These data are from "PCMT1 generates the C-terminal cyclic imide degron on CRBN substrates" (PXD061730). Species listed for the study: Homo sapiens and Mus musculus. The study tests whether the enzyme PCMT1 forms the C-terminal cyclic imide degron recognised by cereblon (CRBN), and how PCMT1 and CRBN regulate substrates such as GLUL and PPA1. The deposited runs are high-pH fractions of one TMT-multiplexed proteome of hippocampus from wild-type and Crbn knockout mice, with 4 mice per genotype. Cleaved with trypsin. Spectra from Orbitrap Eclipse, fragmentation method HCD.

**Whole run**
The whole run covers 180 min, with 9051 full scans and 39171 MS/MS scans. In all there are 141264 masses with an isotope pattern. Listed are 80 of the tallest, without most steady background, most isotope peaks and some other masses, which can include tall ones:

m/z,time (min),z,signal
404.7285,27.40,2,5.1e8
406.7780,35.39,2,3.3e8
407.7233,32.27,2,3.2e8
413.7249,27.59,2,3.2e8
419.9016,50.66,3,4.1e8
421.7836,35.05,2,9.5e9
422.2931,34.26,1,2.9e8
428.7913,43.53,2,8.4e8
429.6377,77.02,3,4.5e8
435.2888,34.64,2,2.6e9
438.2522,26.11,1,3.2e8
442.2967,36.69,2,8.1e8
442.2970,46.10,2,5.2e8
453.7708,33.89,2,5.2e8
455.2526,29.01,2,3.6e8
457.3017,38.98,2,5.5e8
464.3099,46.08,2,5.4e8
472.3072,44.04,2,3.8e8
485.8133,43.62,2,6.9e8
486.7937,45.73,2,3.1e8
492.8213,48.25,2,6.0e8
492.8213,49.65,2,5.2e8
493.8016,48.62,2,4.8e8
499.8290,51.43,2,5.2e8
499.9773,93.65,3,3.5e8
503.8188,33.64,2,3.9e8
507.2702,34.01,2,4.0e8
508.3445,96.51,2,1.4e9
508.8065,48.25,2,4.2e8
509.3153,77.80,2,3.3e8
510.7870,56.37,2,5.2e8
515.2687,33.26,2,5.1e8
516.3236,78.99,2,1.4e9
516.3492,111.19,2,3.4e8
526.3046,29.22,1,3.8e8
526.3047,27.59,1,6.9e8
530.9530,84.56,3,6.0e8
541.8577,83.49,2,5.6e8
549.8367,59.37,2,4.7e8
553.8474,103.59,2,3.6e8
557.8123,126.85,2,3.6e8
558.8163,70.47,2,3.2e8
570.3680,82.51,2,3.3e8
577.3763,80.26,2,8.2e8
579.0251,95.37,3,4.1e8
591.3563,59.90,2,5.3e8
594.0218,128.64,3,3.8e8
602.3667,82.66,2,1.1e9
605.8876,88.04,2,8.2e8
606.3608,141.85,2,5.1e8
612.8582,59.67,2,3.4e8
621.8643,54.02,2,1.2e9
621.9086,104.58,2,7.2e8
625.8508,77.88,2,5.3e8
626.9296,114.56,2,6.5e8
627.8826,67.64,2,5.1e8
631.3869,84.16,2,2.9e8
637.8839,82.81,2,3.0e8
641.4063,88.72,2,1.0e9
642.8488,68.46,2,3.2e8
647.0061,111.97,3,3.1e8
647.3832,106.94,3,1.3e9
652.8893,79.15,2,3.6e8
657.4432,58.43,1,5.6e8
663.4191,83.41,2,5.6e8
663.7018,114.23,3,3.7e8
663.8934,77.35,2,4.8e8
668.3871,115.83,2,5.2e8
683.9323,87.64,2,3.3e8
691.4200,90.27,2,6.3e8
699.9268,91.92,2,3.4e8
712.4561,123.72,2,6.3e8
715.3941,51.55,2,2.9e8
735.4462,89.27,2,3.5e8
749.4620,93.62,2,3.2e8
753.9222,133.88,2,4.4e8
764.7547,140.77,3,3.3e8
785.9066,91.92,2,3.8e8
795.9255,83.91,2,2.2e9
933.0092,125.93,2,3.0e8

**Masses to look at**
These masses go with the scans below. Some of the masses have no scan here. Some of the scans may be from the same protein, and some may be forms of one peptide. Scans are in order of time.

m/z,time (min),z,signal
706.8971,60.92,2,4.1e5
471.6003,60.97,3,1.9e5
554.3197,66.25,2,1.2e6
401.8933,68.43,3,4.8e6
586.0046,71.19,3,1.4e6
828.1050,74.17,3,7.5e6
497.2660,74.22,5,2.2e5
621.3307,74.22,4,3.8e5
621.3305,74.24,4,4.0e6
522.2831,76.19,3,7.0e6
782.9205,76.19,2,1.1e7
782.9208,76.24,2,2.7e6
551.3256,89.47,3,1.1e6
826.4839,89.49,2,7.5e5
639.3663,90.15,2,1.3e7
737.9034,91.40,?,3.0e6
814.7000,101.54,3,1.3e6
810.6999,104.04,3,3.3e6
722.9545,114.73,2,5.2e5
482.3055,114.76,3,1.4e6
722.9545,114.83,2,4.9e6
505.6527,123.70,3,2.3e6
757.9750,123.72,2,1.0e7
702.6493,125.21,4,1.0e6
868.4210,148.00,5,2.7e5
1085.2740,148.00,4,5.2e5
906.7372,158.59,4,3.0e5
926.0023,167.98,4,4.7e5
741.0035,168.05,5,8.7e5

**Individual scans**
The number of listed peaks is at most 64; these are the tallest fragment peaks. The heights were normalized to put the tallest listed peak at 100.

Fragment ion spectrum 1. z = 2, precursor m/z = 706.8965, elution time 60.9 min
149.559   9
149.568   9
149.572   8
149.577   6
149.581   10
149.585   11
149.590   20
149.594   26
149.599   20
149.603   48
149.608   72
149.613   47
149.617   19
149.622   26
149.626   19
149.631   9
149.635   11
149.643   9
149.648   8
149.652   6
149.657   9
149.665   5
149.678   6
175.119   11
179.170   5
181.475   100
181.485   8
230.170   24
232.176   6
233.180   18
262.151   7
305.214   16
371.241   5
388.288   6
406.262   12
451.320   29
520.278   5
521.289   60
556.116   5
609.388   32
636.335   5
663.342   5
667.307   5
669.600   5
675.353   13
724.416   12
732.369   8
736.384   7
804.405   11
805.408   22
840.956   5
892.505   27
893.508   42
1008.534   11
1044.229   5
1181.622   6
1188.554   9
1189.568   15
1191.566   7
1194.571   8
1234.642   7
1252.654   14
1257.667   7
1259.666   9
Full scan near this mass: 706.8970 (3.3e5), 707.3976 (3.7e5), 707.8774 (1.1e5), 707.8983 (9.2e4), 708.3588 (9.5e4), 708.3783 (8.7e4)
Marked peaks: 305.214 tag ion; 406.262 b1; 451.320 y1; 521.289 b2; 609.388 y3; 724.416 y4; 804.405 b5; 892.505 y6
Best match: (+304.21)-TDPADGTK(+304.21)
Assignment confidence: 0.95

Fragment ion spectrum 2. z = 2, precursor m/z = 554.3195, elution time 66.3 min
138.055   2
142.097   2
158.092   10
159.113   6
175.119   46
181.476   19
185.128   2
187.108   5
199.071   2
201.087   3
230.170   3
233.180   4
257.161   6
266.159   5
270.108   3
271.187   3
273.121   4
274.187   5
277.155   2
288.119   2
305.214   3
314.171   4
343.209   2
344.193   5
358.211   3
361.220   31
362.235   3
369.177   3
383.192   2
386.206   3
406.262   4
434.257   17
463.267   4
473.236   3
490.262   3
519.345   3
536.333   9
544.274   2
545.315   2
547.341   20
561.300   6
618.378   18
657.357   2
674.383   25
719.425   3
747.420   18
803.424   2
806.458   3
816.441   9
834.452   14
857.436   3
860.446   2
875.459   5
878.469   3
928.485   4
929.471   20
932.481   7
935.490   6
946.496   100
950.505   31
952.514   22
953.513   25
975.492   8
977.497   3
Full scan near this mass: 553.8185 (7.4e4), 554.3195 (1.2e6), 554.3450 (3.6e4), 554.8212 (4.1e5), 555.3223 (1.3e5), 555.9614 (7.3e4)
Marked peaks: 158.092 y1-17; 159.113 int SV-28; 175.119 y1; 185.128 int IA; 187.108 int SV; 201.087 int AE; 257.161 y2-17; 270.108 int AES-18; 274.187 y2; 288.119 int AES; 305.214 tag ion; 314.171 int IAE; 343.209 y3-18; 344.193 y3-17; 361.220 y3; 406.262 a1; 434.257 b1; 473.236 y4-17; 490.262 y4; 519.345 a2; 544.274 y5-17; 545.315 precursor-18^2; 547.341 b2; 561.300 y5; 618.378 b3; 657.357 y6-17; 674.383 y6; 719.425 a4; 747.420 b4; 806.458 a5; 816.441 b5-18; 834.452 b5
Best match: (+304.21)-EIAESVR
Assignment confidence: 0.65
Not ruled out: (+304.21)-ELAESVR, probability 0.30
The I/L forms fit the peaks equally well.

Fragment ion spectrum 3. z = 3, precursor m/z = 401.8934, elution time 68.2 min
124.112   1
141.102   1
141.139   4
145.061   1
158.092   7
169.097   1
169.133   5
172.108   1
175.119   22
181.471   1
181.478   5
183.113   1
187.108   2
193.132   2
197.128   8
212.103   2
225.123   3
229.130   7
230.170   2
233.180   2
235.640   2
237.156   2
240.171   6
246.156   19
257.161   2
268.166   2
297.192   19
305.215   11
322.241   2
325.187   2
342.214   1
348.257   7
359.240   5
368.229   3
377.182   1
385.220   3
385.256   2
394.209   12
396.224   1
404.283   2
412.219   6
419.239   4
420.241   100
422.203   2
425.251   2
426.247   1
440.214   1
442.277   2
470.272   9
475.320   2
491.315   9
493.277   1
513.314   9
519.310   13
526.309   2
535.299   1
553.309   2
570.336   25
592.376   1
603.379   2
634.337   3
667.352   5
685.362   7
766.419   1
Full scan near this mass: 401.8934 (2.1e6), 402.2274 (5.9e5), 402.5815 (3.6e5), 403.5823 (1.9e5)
Marked peaks: 158.092 y1-17; 169.133 int T(-18.01)L-28; 175.119 y1; 197.128 int T(-18.01)L; 212.103 int GAT(-18.01); 229.130 y2-17; 246.156 y2; 257.161 y5^2; 268.166 int AT(-18.01)L; 305.215 tag ion; 325.187 int GAT(-18.01)L; 342.214 y3-17; 359.240 y3; 420.241 b1; 425.251 y4-17; 442.277 y4; 491.315 a2; 513.314 y5; 519.310 b2; 553.309 y6-17; 570.336 y6; 634.337 b3; 667.352 y7-18; 685.362 y7; 766.419 y8-18
Best match: (+304.21)-DVDGAT(-18.01)LAR
Assignment confidence: 0.90

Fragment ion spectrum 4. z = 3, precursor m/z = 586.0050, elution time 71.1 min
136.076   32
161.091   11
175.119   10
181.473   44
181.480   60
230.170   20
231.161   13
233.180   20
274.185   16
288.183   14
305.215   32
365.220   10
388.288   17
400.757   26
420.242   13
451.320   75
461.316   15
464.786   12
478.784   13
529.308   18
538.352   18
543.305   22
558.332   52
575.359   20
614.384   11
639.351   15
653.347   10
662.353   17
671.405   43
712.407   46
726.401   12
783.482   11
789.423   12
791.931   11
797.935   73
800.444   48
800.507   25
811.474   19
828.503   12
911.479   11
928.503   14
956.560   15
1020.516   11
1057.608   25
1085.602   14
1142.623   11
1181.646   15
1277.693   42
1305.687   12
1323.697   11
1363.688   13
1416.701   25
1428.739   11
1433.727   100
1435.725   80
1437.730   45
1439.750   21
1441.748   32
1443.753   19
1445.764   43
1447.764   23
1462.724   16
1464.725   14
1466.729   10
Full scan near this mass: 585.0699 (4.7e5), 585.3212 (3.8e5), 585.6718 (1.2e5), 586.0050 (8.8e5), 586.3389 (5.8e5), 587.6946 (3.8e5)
Marked peaks: 136.076 imm(Y); 231.161 b1^2; 288.183 b2^2; 305.215 tag ion; 365.220 b4^2; 451.320 y1; 461.316 b1; 478.784 b6^2; 543.305 b7^2; 558.332 b2-17; 575.359 b2; 614.384 y2; 653.347 b9^2; 671.405 y3; 712.407 b4-17; 800.444 y4; 800.507 a5; 811.474 b5-17; 828.503 b5; 911.479 y5-17; 928.503 y5; 956.560 b6; 1057.608 a7; 1085.602 b7; 1142.623 b8; 1181.646 y8; 1277.693 y9-18; 1305.687 b9
Best match: (+304.21)-RNPGVQEGYK(+304.21)
Assignment confidence: 0.99

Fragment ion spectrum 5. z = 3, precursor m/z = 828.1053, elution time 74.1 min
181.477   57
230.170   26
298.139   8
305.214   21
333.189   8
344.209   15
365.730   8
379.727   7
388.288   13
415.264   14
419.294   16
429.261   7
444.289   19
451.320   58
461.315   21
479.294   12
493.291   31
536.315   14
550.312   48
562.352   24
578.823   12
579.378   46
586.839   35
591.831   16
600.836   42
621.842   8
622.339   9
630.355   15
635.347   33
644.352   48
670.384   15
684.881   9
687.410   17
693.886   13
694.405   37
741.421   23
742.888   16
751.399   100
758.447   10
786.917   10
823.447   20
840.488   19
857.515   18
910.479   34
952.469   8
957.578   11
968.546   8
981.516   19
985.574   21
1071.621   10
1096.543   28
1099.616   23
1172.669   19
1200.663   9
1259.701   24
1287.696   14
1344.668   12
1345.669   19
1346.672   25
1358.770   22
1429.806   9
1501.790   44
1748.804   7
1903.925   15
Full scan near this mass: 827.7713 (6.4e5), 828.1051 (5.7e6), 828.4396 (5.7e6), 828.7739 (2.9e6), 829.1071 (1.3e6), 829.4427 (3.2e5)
Marked peaks: 298.139 int PEA; 305.214 tag ion; 344.209 b3^2; 379.727 b4^2; 429.261 b5^2; 451.320 y1; 461.315 b1; 493.291 b6^2; 550.312 b7^2; 562.352 y2-17; 579.378 y2; 591.831 b8-18^2; 600.836 b8^2; 635.347 b9-18^2; 644.352 b9^2; 670.384 b3-17; 684.881 b10-18^2; 687.410 b3; 693.886 b10^2; 694.405 y3; 741.421 b4-17; 742.888 b11-17^2; 751.399 b11^2; 758.447 b4; 786.917 b12^2; 823.447 y4; 840.488 b5-17; 857.515 b5; 910.479 y5; 952.469 b15^2; 957.578 a6; 968.546 b6-17; 981.516 y6; 985.574 b6; 1071.621 a7; 1096.543 y7; 1099.616 b7; 1172.669 a8; 1200.663 b8; 1259.701 a9; 1287.696 b9; 1501.790 b11; 1903.925 b15
Best match: (+304.21)-RPEAVQNTSVDASEDQK(+304.21)
Assignment confidence: 0.99

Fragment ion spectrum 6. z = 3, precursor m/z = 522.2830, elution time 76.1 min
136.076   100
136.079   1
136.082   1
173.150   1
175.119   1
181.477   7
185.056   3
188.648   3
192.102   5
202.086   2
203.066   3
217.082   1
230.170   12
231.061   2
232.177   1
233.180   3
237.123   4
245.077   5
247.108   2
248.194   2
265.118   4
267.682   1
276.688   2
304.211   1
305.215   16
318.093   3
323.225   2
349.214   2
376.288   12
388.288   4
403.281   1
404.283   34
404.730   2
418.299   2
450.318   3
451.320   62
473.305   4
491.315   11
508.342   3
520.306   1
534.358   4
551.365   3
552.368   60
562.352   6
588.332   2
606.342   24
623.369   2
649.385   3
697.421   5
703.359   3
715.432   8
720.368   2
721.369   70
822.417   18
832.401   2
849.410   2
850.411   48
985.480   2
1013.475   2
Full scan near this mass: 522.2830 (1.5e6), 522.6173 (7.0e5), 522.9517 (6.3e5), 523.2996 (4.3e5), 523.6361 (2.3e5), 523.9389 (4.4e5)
Marked peaks: 136.076 imm(Y); 185.056 int SD-18; 203.066 int SD; 217.082 int DE-28; 231.061 int DD; 237.123 int YT-28; 245.077 int DE; 247.108 int YT-18; 265.118 int YT; 267.682 y2-18^2; 276.688 y2^2; 305.215 tag ion; 318.093 int SDD; 349.214 y3-18^2; 376.288 a1; 404.283 b1; 451.320 y1; 473.305 b2-18; 491.315 b2; 534.358 y2-18; 552.368 y2; 588.332 b3-18; 606.342 b3; 697.421 y3-18; 703.359 b4-18; 715.432 y3; 721.369 b4; 822.417 a5; 832.401 b5-18; 850.411 b5; 985.480 a6; 1013.475 b6
Best match: (+304.21)-VSDDEYTK(+304.21)
Assignment confidence: 0.99

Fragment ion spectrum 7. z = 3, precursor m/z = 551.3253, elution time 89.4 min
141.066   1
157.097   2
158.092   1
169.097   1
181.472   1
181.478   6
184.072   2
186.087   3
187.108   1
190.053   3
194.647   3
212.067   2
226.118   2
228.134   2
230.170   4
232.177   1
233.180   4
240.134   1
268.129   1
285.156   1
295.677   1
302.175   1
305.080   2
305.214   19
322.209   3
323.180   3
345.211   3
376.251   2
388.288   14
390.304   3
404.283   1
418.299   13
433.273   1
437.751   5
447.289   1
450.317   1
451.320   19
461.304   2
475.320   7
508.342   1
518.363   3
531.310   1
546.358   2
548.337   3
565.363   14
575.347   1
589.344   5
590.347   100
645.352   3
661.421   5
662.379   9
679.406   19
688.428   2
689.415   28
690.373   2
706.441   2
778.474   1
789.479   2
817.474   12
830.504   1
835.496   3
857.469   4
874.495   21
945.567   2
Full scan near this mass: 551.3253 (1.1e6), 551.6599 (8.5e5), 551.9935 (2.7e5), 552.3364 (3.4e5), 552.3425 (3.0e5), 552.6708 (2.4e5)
Marked peaks: 157.097 int GV; 158.092 int QG-28; 186.087 int QG; 228.134 int VQ; 285.156 int VQG; 305.214 tag ion; 390.304 a1; 418.299 b1; 451.320 y1; 475.320 b2; 548.337 y2-17; 565.363 y2; 590.347 b3; 661.421 a4; 662.379 y3-17; 679.406 y3; 689.415 b4; 778.474 y4; 789.479 a5; 817.474 b5; 835.496 y5; 857.469 b6-17; 874.495 b6
Best match: (+304.21)-LGDVQGVNNK(+304.21)
Assignment confidence: 0.99

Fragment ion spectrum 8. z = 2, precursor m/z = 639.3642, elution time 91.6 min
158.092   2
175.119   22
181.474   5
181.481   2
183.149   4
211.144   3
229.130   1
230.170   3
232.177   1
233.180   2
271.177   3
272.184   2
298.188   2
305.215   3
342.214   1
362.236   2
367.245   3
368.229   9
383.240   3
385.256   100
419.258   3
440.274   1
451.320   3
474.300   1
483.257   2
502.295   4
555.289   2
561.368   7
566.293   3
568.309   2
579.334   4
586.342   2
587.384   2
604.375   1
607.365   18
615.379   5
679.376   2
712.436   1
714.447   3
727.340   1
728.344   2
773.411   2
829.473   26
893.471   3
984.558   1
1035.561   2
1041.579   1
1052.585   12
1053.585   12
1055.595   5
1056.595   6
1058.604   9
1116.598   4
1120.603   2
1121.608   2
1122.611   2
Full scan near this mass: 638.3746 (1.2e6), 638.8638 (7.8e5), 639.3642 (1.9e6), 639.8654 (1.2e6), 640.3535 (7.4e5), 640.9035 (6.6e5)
Marked peaks: 158.092 y1-17; 175.119 y1; 183.149 int PL-28; 211.144 int PL; 271.177 y2-17; 305.215 tag ion; 362.236 b1; 367.245 y3-18; 368.229 y3-17; 385.256 y3; 419.258 b2; 483.257 y4-17; 502.295 b3-64; 566.293 b3; 607.365 precursor-64^2; 615.379 b4-64; 679.376 b4; 712.436 y6; 714.447 b5-64; 829.473 b6-64; 893.471 b6
Best match: (+304.21)-GGM(+15.99)IVDPLR
Assignment confidence: 0.99

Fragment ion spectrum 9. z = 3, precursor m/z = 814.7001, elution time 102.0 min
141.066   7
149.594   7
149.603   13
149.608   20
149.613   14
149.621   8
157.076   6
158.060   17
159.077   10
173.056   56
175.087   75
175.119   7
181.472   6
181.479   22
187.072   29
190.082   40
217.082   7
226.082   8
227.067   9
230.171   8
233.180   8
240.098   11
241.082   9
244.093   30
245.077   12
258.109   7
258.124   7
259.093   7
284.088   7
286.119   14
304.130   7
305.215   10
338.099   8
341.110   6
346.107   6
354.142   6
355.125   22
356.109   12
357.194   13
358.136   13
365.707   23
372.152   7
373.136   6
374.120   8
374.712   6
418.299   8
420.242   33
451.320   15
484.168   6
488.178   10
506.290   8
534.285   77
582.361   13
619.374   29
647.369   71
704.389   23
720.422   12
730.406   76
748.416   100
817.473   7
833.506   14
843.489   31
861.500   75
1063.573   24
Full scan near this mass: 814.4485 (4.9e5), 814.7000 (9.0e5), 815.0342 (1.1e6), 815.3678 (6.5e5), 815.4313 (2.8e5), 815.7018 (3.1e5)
Marked peaks: 159.077 int GE-28; 173.056 y2-17; 187.072 int GE; 190.082 y2; 217.082 int DE-28; 227.067 int DE-18; 240.098 int EAG-18; 241.082 int EE-18; 244.093 int DQ; 245.077 int DE; 258.109 int EAG; 259.093 int EE; 286.119 int W(+15.99)T-18; 304.130 int W(+15.99)T; 305.215 tag ion; 355.125 int QDE-18; 356.109 int DEE-18; 358.136 y4-18; 372.152 int DQQ; 373.136 int QDE; 374.120 int DEE; 420.242 b1; 506.290 a2; 534.285 b2; 619.374 a3; 647.369 b3; 720.422 a4; 730.406 b4-18; 748.416 b4; 833.506 a5; 843.489 b5-18; 861.500 b5; 1063.573 b6
Best match: (+304.21)-DNLTLW(+15.99)TSDQQDEEAGEGN
Assignment confidence: 0.40
Not ruled out: something unlisted, probability 0.60

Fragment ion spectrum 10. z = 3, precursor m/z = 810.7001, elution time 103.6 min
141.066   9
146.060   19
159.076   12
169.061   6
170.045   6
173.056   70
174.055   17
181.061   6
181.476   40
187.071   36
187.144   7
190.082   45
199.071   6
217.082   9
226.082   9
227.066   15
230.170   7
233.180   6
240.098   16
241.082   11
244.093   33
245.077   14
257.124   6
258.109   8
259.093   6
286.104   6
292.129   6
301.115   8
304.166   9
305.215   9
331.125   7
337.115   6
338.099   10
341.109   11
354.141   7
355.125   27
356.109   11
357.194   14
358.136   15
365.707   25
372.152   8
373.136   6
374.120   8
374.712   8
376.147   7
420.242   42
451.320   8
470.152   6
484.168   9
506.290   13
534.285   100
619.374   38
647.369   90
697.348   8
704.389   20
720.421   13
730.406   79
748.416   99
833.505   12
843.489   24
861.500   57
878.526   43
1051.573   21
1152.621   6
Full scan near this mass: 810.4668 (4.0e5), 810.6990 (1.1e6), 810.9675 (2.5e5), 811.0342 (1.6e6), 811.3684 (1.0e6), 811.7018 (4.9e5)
Marked peaks: 159.076 int GE-28; 169.061 int GE-18; 173.056 y2-17; 187.071 int GE; 190.082 y2; 217.082 int DE-28; 227.066 int DE-18; 240.098 int EAG-18; 241.082 int EE-18; 244.093 int DQ; 245.077 int DE; 257.124 int QQ; 258.109 int EAG; 259.093 int EE; 292.129 int W(+3.99)T; 301.115 y3-18; 304.166 int LW(+3.99); 305.215 tag ion; 331.125 int SDQ; 355.125 int QDE-18; 356.109 int DEE-18; 358.136 y4-18; 372.152 int DQQ; 373.136 int QDE; 374.120 int DEE; 376.147 y4; 420.242 b1; 506.290 a2; 534.285 b2; 619.374 a3; 647.369 b3; 720.421 a4; 730.406 b4-18; 748.416 b4; 833.505 a5; 843.489 b5-18; 861.500 b5; 1051.573 b6; 1152.621 b7
Best match: (+304.21)-DNLTLW(+3.99)TSDQQDEEAGEGN
Assignment confidence: 0.90

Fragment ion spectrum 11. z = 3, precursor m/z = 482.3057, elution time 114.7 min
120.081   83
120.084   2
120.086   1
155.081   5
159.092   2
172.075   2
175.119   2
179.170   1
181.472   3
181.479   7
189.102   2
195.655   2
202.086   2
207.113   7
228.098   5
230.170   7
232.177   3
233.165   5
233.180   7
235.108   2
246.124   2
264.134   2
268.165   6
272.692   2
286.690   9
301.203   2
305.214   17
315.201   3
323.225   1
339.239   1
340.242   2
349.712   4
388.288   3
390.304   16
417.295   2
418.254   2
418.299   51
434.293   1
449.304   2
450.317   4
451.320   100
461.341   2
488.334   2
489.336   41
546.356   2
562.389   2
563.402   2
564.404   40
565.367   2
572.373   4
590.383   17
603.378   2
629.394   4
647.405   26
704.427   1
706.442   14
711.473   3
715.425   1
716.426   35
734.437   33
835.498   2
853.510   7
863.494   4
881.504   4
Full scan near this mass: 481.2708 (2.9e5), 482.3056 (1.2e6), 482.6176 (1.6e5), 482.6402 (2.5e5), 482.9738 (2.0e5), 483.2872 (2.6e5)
Marked peaks: 120.081 imm(F); 207.113 int SF-28; 235.108 int SF; 305.214 tag ion; 390.304 a1; 418.299 b1; 434.293 y1-17; 451.320 y1; 461.341 a2; 489.336 b2; 562.389 a3; 564.404 y2; 572.373 b3-18; 590.383 b3; 629.394 b4-18; 647.405 b4; 706.442 a5; 711.473 y3; 716.426 b5-18; 734.437 b5; 853.510 a6; 863.494 b6-18; 881.504 b6
Best match: (+304.21)-IATGSFLK(+304.21)
Assignment confidence: 0.99

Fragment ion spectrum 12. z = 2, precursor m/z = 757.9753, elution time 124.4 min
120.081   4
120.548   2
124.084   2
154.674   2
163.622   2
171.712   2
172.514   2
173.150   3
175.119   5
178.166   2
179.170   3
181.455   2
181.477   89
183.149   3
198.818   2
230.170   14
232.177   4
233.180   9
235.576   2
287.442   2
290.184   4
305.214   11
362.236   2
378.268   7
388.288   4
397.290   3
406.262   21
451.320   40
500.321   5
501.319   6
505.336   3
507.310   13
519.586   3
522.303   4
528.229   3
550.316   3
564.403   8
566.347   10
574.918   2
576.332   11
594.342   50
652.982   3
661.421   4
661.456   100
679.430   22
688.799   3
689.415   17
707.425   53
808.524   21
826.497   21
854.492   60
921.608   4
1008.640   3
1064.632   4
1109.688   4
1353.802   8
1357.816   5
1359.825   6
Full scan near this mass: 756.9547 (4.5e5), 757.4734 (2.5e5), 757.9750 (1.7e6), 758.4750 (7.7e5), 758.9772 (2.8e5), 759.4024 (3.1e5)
Marked peaks: 120.081 imm(F); 305.214 tag ion; 378.268 a1; 406.262 b1; 451.320 y1; 507.310 b2; 564.403 y2; 566.347 a3; 576.332 b3-18; 594.342 b3; 661.456 y3; 679.430 a4; 689.415 b4-18; 707.425 b4; 808.524 y4; 826.497 a5; 854.492 b5; 921.608 y5; 1008.640 y6; 1064.632 b7; 1109.688 y7
Best match: (+304.21)-TTSLFPIK(+304.21)
Assignment confidence: 0.99

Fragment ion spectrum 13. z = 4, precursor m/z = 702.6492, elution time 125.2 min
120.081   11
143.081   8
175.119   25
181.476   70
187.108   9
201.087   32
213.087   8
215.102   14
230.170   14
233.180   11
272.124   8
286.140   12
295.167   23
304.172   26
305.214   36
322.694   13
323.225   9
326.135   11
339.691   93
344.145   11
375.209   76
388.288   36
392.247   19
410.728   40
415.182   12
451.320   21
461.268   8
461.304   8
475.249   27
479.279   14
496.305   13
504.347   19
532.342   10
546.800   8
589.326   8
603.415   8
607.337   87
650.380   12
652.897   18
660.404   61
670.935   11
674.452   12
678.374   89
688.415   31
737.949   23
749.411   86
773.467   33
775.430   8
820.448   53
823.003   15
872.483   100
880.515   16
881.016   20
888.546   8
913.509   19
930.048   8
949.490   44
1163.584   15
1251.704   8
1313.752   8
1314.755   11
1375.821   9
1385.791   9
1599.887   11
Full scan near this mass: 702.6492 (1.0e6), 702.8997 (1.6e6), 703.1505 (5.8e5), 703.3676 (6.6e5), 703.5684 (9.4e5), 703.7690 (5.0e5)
Marked peaks: 143.081 int AA; 175.119 y1; 187.108 int VD-28; 201.087 int AE; 213.087 int PD; 215.102 int VD; 272.124 int AAE; 286.140 int DVA; 305.214 tag ion; 326.135 int EVD-18; 344.145 int EVD; 392.247 b1; 415.182 int AEVD; 461.268 b2-18; 479.279 b2; 504.347 int AK(+304.21); 589.326 b3-18; 603.415 int VAK(+304.21); 607.337 b3; 650.380 a4; 652.897 y9^2; 660.404 y6; 674.452 int AVAK(+304.21); 678.374 b4; 688.415 y10^2; 737.949 y11^2; 749.411 b5; 773.467 y12^2; 775.430 y7; 820.448 b6; 823.003 y13^2; 872.483 y8; 880.515 y14^2; 881.016 y14^2 13C; 930.048 y15^2; 949.490 b7; 1163.584 b9; 1375.821 y10
Best match: (+304.21)-SSQAAAEVDVAVAK(+304.21)PDLTSALR
Assignment confidence: 0.99

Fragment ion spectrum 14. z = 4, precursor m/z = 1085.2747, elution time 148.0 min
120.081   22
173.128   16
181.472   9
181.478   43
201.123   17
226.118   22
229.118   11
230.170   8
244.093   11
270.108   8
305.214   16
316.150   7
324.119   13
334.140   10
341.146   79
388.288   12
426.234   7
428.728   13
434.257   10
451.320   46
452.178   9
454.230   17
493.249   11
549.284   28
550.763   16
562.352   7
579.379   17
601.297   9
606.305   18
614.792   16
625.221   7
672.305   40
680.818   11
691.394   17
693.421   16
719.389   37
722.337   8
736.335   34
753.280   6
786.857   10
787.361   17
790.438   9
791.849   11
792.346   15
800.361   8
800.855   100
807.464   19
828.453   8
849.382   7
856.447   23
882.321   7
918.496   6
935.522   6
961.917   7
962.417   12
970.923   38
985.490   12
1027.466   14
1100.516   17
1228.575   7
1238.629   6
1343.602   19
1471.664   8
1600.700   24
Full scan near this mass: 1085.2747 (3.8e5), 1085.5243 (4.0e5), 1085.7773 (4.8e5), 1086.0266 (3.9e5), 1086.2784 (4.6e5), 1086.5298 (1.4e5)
Marked peaks: 120.081 imm(F); 173.128 int TV-28; 201.123 int TV; 226.118 int PQ; 229.118 int DL; 244.093 int DQ; 305.214 tag ion; 316.150 int SLD; 334.140 int FAD; 341.146 int PQD; 428.728 b5^2; 434.257 b1; 451.320 y1; 454.230 int PQDL; 493.249 b6^2; 549.284 b2; 550.763 b7^2; 562.352 y2-17; 579.379 y2; 601.297 int PQDLF; 606.305 b3; 614.792 b8^2; 672.305 b9^2; 691.394 a4; 693.421 y3; 719.389 b4; 736.335 b10^2; 790.438 y4-17; 791.849 b11-18^2; 792.346 b11-17^2; 800.855 b11^2; 807.464 y4; 828.453 a5; 849.382 b12^2; 856.447 b5; 918.496 y5-17; 935.522 y5; 961.917 b14-18^2; 962.417 b14-17^2; 970.923 b14^2; 985.490 b6; 1027.466 b15^2; 1100.516 b7; 1228.575 b8; 1238.629 y8; 1343.602 b9; 1471.664 b10; 1600.700 b11
Best match: (+304.21)-EN(+0.98)GIHEDQDQEPQDLFADATVELSLDSTQNNQK(+304.21)
Assignment confidence: 0.99

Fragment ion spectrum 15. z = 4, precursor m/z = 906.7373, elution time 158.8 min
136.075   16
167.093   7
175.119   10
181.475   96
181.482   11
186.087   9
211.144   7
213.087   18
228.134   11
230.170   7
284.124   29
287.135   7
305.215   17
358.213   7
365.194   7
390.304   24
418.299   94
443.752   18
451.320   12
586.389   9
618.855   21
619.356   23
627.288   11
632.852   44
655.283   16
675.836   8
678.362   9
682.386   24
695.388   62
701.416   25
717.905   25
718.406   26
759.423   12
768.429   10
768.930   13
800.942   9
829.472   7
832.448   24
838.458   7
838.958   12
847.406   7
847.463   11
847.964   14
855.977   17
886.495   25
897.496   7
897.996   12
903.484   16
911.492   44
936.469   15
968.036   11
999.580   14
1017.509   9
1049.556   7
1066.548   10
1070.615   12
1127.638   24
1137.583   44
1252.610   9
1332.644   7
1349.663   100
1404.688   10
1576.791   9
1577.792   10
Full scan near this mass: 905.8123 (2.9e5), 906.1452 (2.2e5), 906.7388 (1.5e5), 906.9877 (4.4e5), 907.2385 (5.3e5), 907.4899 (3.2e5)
Marked peaks: 136.075 imm(Y); 175.119 y1; 186.087 int QG; 211.144 int IP; 213.087 int PD; 228.134 int LN; 284.124 int PAD; 287.135 int TGQ; 305.215 tag ion; 358.213 int PLF; 365.194 int AGHV; 390.304 a1; 418.299 b1; 586.389 b3; 632.852 b10^2; 655.283 int PDAYAH; 678.362 y5-17; 682.386 b11^2; 695.388 y5; 701.416 b4; 717.905 b12^2; 718.406 b12^2 13C; 759.423 b13-18^2; 768.429 b13^2; 768.930 b13^2 13C; 829.472 b5; 832.448 y6; 838.458 b15-18^2; 838.958 b15-17^2; 847.463 b15^2; 847.964 b15^2 13C; 886.495 b6; 903.484 y7; 911.492 b16^2; 968.036 b17^2; 999.580 b7; 1066.548 y8; 1070.615 b8; 1127.638 b9; 1137.583 y9; 1252.610 y10; 1332.644 y11-17; 1349.663 y11; 1576.791 y13; 1577.792 y13 13C
Best match: (+304.21)-IPADQGIAGHVATTGQILNIPDAYAHPLFYR
Assignment confidence: 0.99

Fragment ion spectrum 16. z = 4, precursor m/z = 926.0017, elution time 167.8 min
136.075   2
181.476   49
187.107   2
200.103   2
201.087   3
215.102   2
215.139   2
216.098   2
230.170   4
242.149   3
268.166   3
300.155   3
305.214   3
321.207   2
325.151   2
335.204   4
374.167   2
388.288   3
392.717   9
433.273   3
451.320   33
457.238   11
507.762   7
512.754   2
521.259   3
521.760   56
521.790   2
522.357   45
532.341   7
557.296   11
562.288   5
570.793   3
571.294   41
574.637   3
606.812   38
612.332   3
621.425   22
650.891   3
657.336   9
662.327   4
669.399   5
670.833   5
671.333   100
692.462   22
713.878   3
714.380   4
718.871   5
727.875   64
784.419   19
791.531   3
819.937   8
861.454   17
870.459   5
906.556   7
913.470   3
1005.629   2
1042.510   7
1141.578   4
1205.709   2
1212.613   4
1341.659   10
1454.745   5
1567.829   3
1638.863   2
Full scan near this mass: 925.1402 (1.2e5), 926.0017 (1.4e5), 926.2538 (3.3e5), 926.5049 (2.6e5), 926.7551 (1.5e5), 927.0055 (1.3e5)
Marked peaks: 187.107 int VD-28; 200.103 int QA; 201.087 int AE; 215.102 int VD; 215.139 int TL; 216.098 int SQ; 242.149 int LQ; 300.155 int EVA; 305.214 tag ion; 335.204 b3^2; 374.167 int QASS; 392.717 b4^2; 433.273 b1; 451.320 y1; 457.238 b5^2; 512.754 b6-18^2; 521.760 b6^2; 522.357 y2; 532.341 b2; 562.288 b7-18^2; 571.294 b7^2; 606.812 b8^2; 621.425 y3; 662.327 b9-18^2; 669.399 b3; 671.333 b9^2; 692.462 y4; 718.871 b10-18^2; 727.875 b10^2; 791.531 y5; 819.937 b12^2; 861.454 b13-18^2; 870.459 b13^2; 906.556 y6; 913.470 b5; 1005.629 y7; 1042.510 b6; 1141.578 b7; 1205.709 y9; 1212.613 b8; 1341.659 b9; 1454.745 b10; 1567.829 b11; 1638.863 b12
Best match: (+304.21)-QVHDEEVAELLATLQASSQAAAEVDVAVAK(+304.21)
Assignment confidence: 0.99

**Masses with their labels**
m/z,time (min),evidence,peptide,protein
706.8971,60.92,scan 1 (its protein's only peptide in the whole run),(+304.21)-TDPADGTK(+304.21),Sowahc (rests on one peptide)
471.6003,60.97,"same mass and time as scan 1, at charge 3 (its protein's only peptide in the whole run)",(+304.21)-TDPADGTK(+304.21),Sowahc (rests on one peptide)
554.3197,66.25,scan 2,(+304.21)-EIAESVR (I or L uncertain),gag-pol
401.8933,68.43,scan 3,(+304.21)-DVDGAT(-18.01)LAR,Ina
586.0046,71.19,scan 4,(+304.21)-RNPGVQEGYK(+304.21),Paics
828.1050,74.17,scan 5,(+304.21)-RPEAVQNTSVDASEDQK(+304.21),Pde2a
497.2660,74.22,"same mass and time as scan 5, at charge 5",(+304.21)-RPEAVQNTSVDASEDQK(+304.21),Pde2a
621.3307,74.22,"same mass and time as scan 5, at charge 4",(+304.21)-RPEAVQNTSVDASEDQK(+304.21),Pde2a
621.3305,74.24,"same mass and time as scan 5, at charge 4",(+304.21)-RPEAVQNTSVDASEDQK(+304.21),Pde2a
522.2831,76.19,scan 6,(+304.21)-VSDDEYTK(+304.21),Pde2a
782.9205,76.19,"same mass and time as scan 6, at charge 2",(+304.21)-VSDDEYTK(+304.21),Pde2a
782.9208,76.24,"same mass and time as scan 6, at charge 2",(+304.21)-VSDDEYTK(+304.21),Pde2a
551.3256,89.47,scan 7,(+304.21)-LGDVQGVNNK(+304.21),gag-pol
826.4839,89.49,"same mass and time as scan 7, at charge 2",(+304.21)-LGDVQGVNNK(+304.21),gag-pol
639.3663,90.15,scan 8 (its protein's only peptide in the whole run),(+304.21)-GGM(+15.99)IVDPLR,Psmf1 (rests on one peptide)
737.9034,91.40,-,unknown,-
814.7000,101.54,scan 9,(+304.21)-DNLTLW(+15.99)TSDQQDEEAGEGN (only a guess),"Ywhah, if the peptide is right"
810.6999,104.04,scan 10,(+304.21)-DNLTLW(+3.99)TSDQQDEEAGEGN,Ywhah
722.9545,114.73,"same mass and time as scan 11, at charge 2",(+304.21)-IATGSFLK(+304.21),Paics
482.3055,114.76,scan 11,(+304.21)-IATGSFLK(+304.21),Paics
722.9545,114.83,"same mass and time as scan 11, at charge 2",(+304.21)-IATGSFLK(+304.21),Paics
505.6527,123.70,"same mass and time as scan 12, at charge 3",(+304.21)-TTSLFPIK(+304.21),Snx1
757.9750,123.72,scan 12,(+304.21)-TTSLFPIK(+304.21),Snx1
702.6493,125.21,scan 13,(+304.21)-SSQAAAEVDVAVAK(+304.21)PDLTSALR,Ina
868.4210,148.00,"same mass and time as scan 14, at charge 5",(+304.21)-EN(+0.98)GIHEDQDQEPQDLFADATVELSLDSTQNNQK(+304.21),Snx1
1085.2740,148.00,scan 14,(+304.21)-EN(+0.98)GIHEDQDQEPQDLFADATVELSLDSTQNNQK(+304.21),Snx1
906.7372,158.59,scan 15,(+304.21)-IPADQGIAGHVATTGQILNIPDAYAHPLFYR,Pde2a
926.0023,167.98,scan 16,(+304.21)-QVHDEEVAELLATLQASSQAAAEVDVAVAK(+304.21),Ina
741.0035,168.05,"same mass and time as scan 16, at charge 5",(+304.21)-QVHDEEVAELLATLQASSQAAAEVDVAVAK(+304.21),Ina

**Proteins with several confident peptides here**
- Scans 2 and 7: 2 peptides of Putative gag-pol protein (gag-pol, A0A346I7J8). These scans cover residues 229-235 and 1039-1048 of its 1067 residues.
- Scans 3, 13 and 16: 3 peptides of Alpha-internexin (Ina, P46660). These scans cover residues 202-210 and 229-266 of its 501 residues.
- Scans 4 and 11: 2 peptides of Bifunctional phosphoribosylaminoimidazole carboxylase/phosphoribosylaminoimidazole succinocarboxamide synthetase (Paics, Q9DCL9). These scans cover residues 103-120 of its 425 residues.
- Scans 5, 6 and 15: 3 peptides of cGMP-dependent 3',5'-cyclic phosphodiesterase (Pde2a, Q922S4). These scans cover residues 196-212, 458-488 and 576-583 of its 939 residues.
- Scans 12 and 14: 2 peptides of Sorting nexin-1 (Snx1, Q9WV80). These scans cover residues 62-69 and 74-106 of its 522 residues.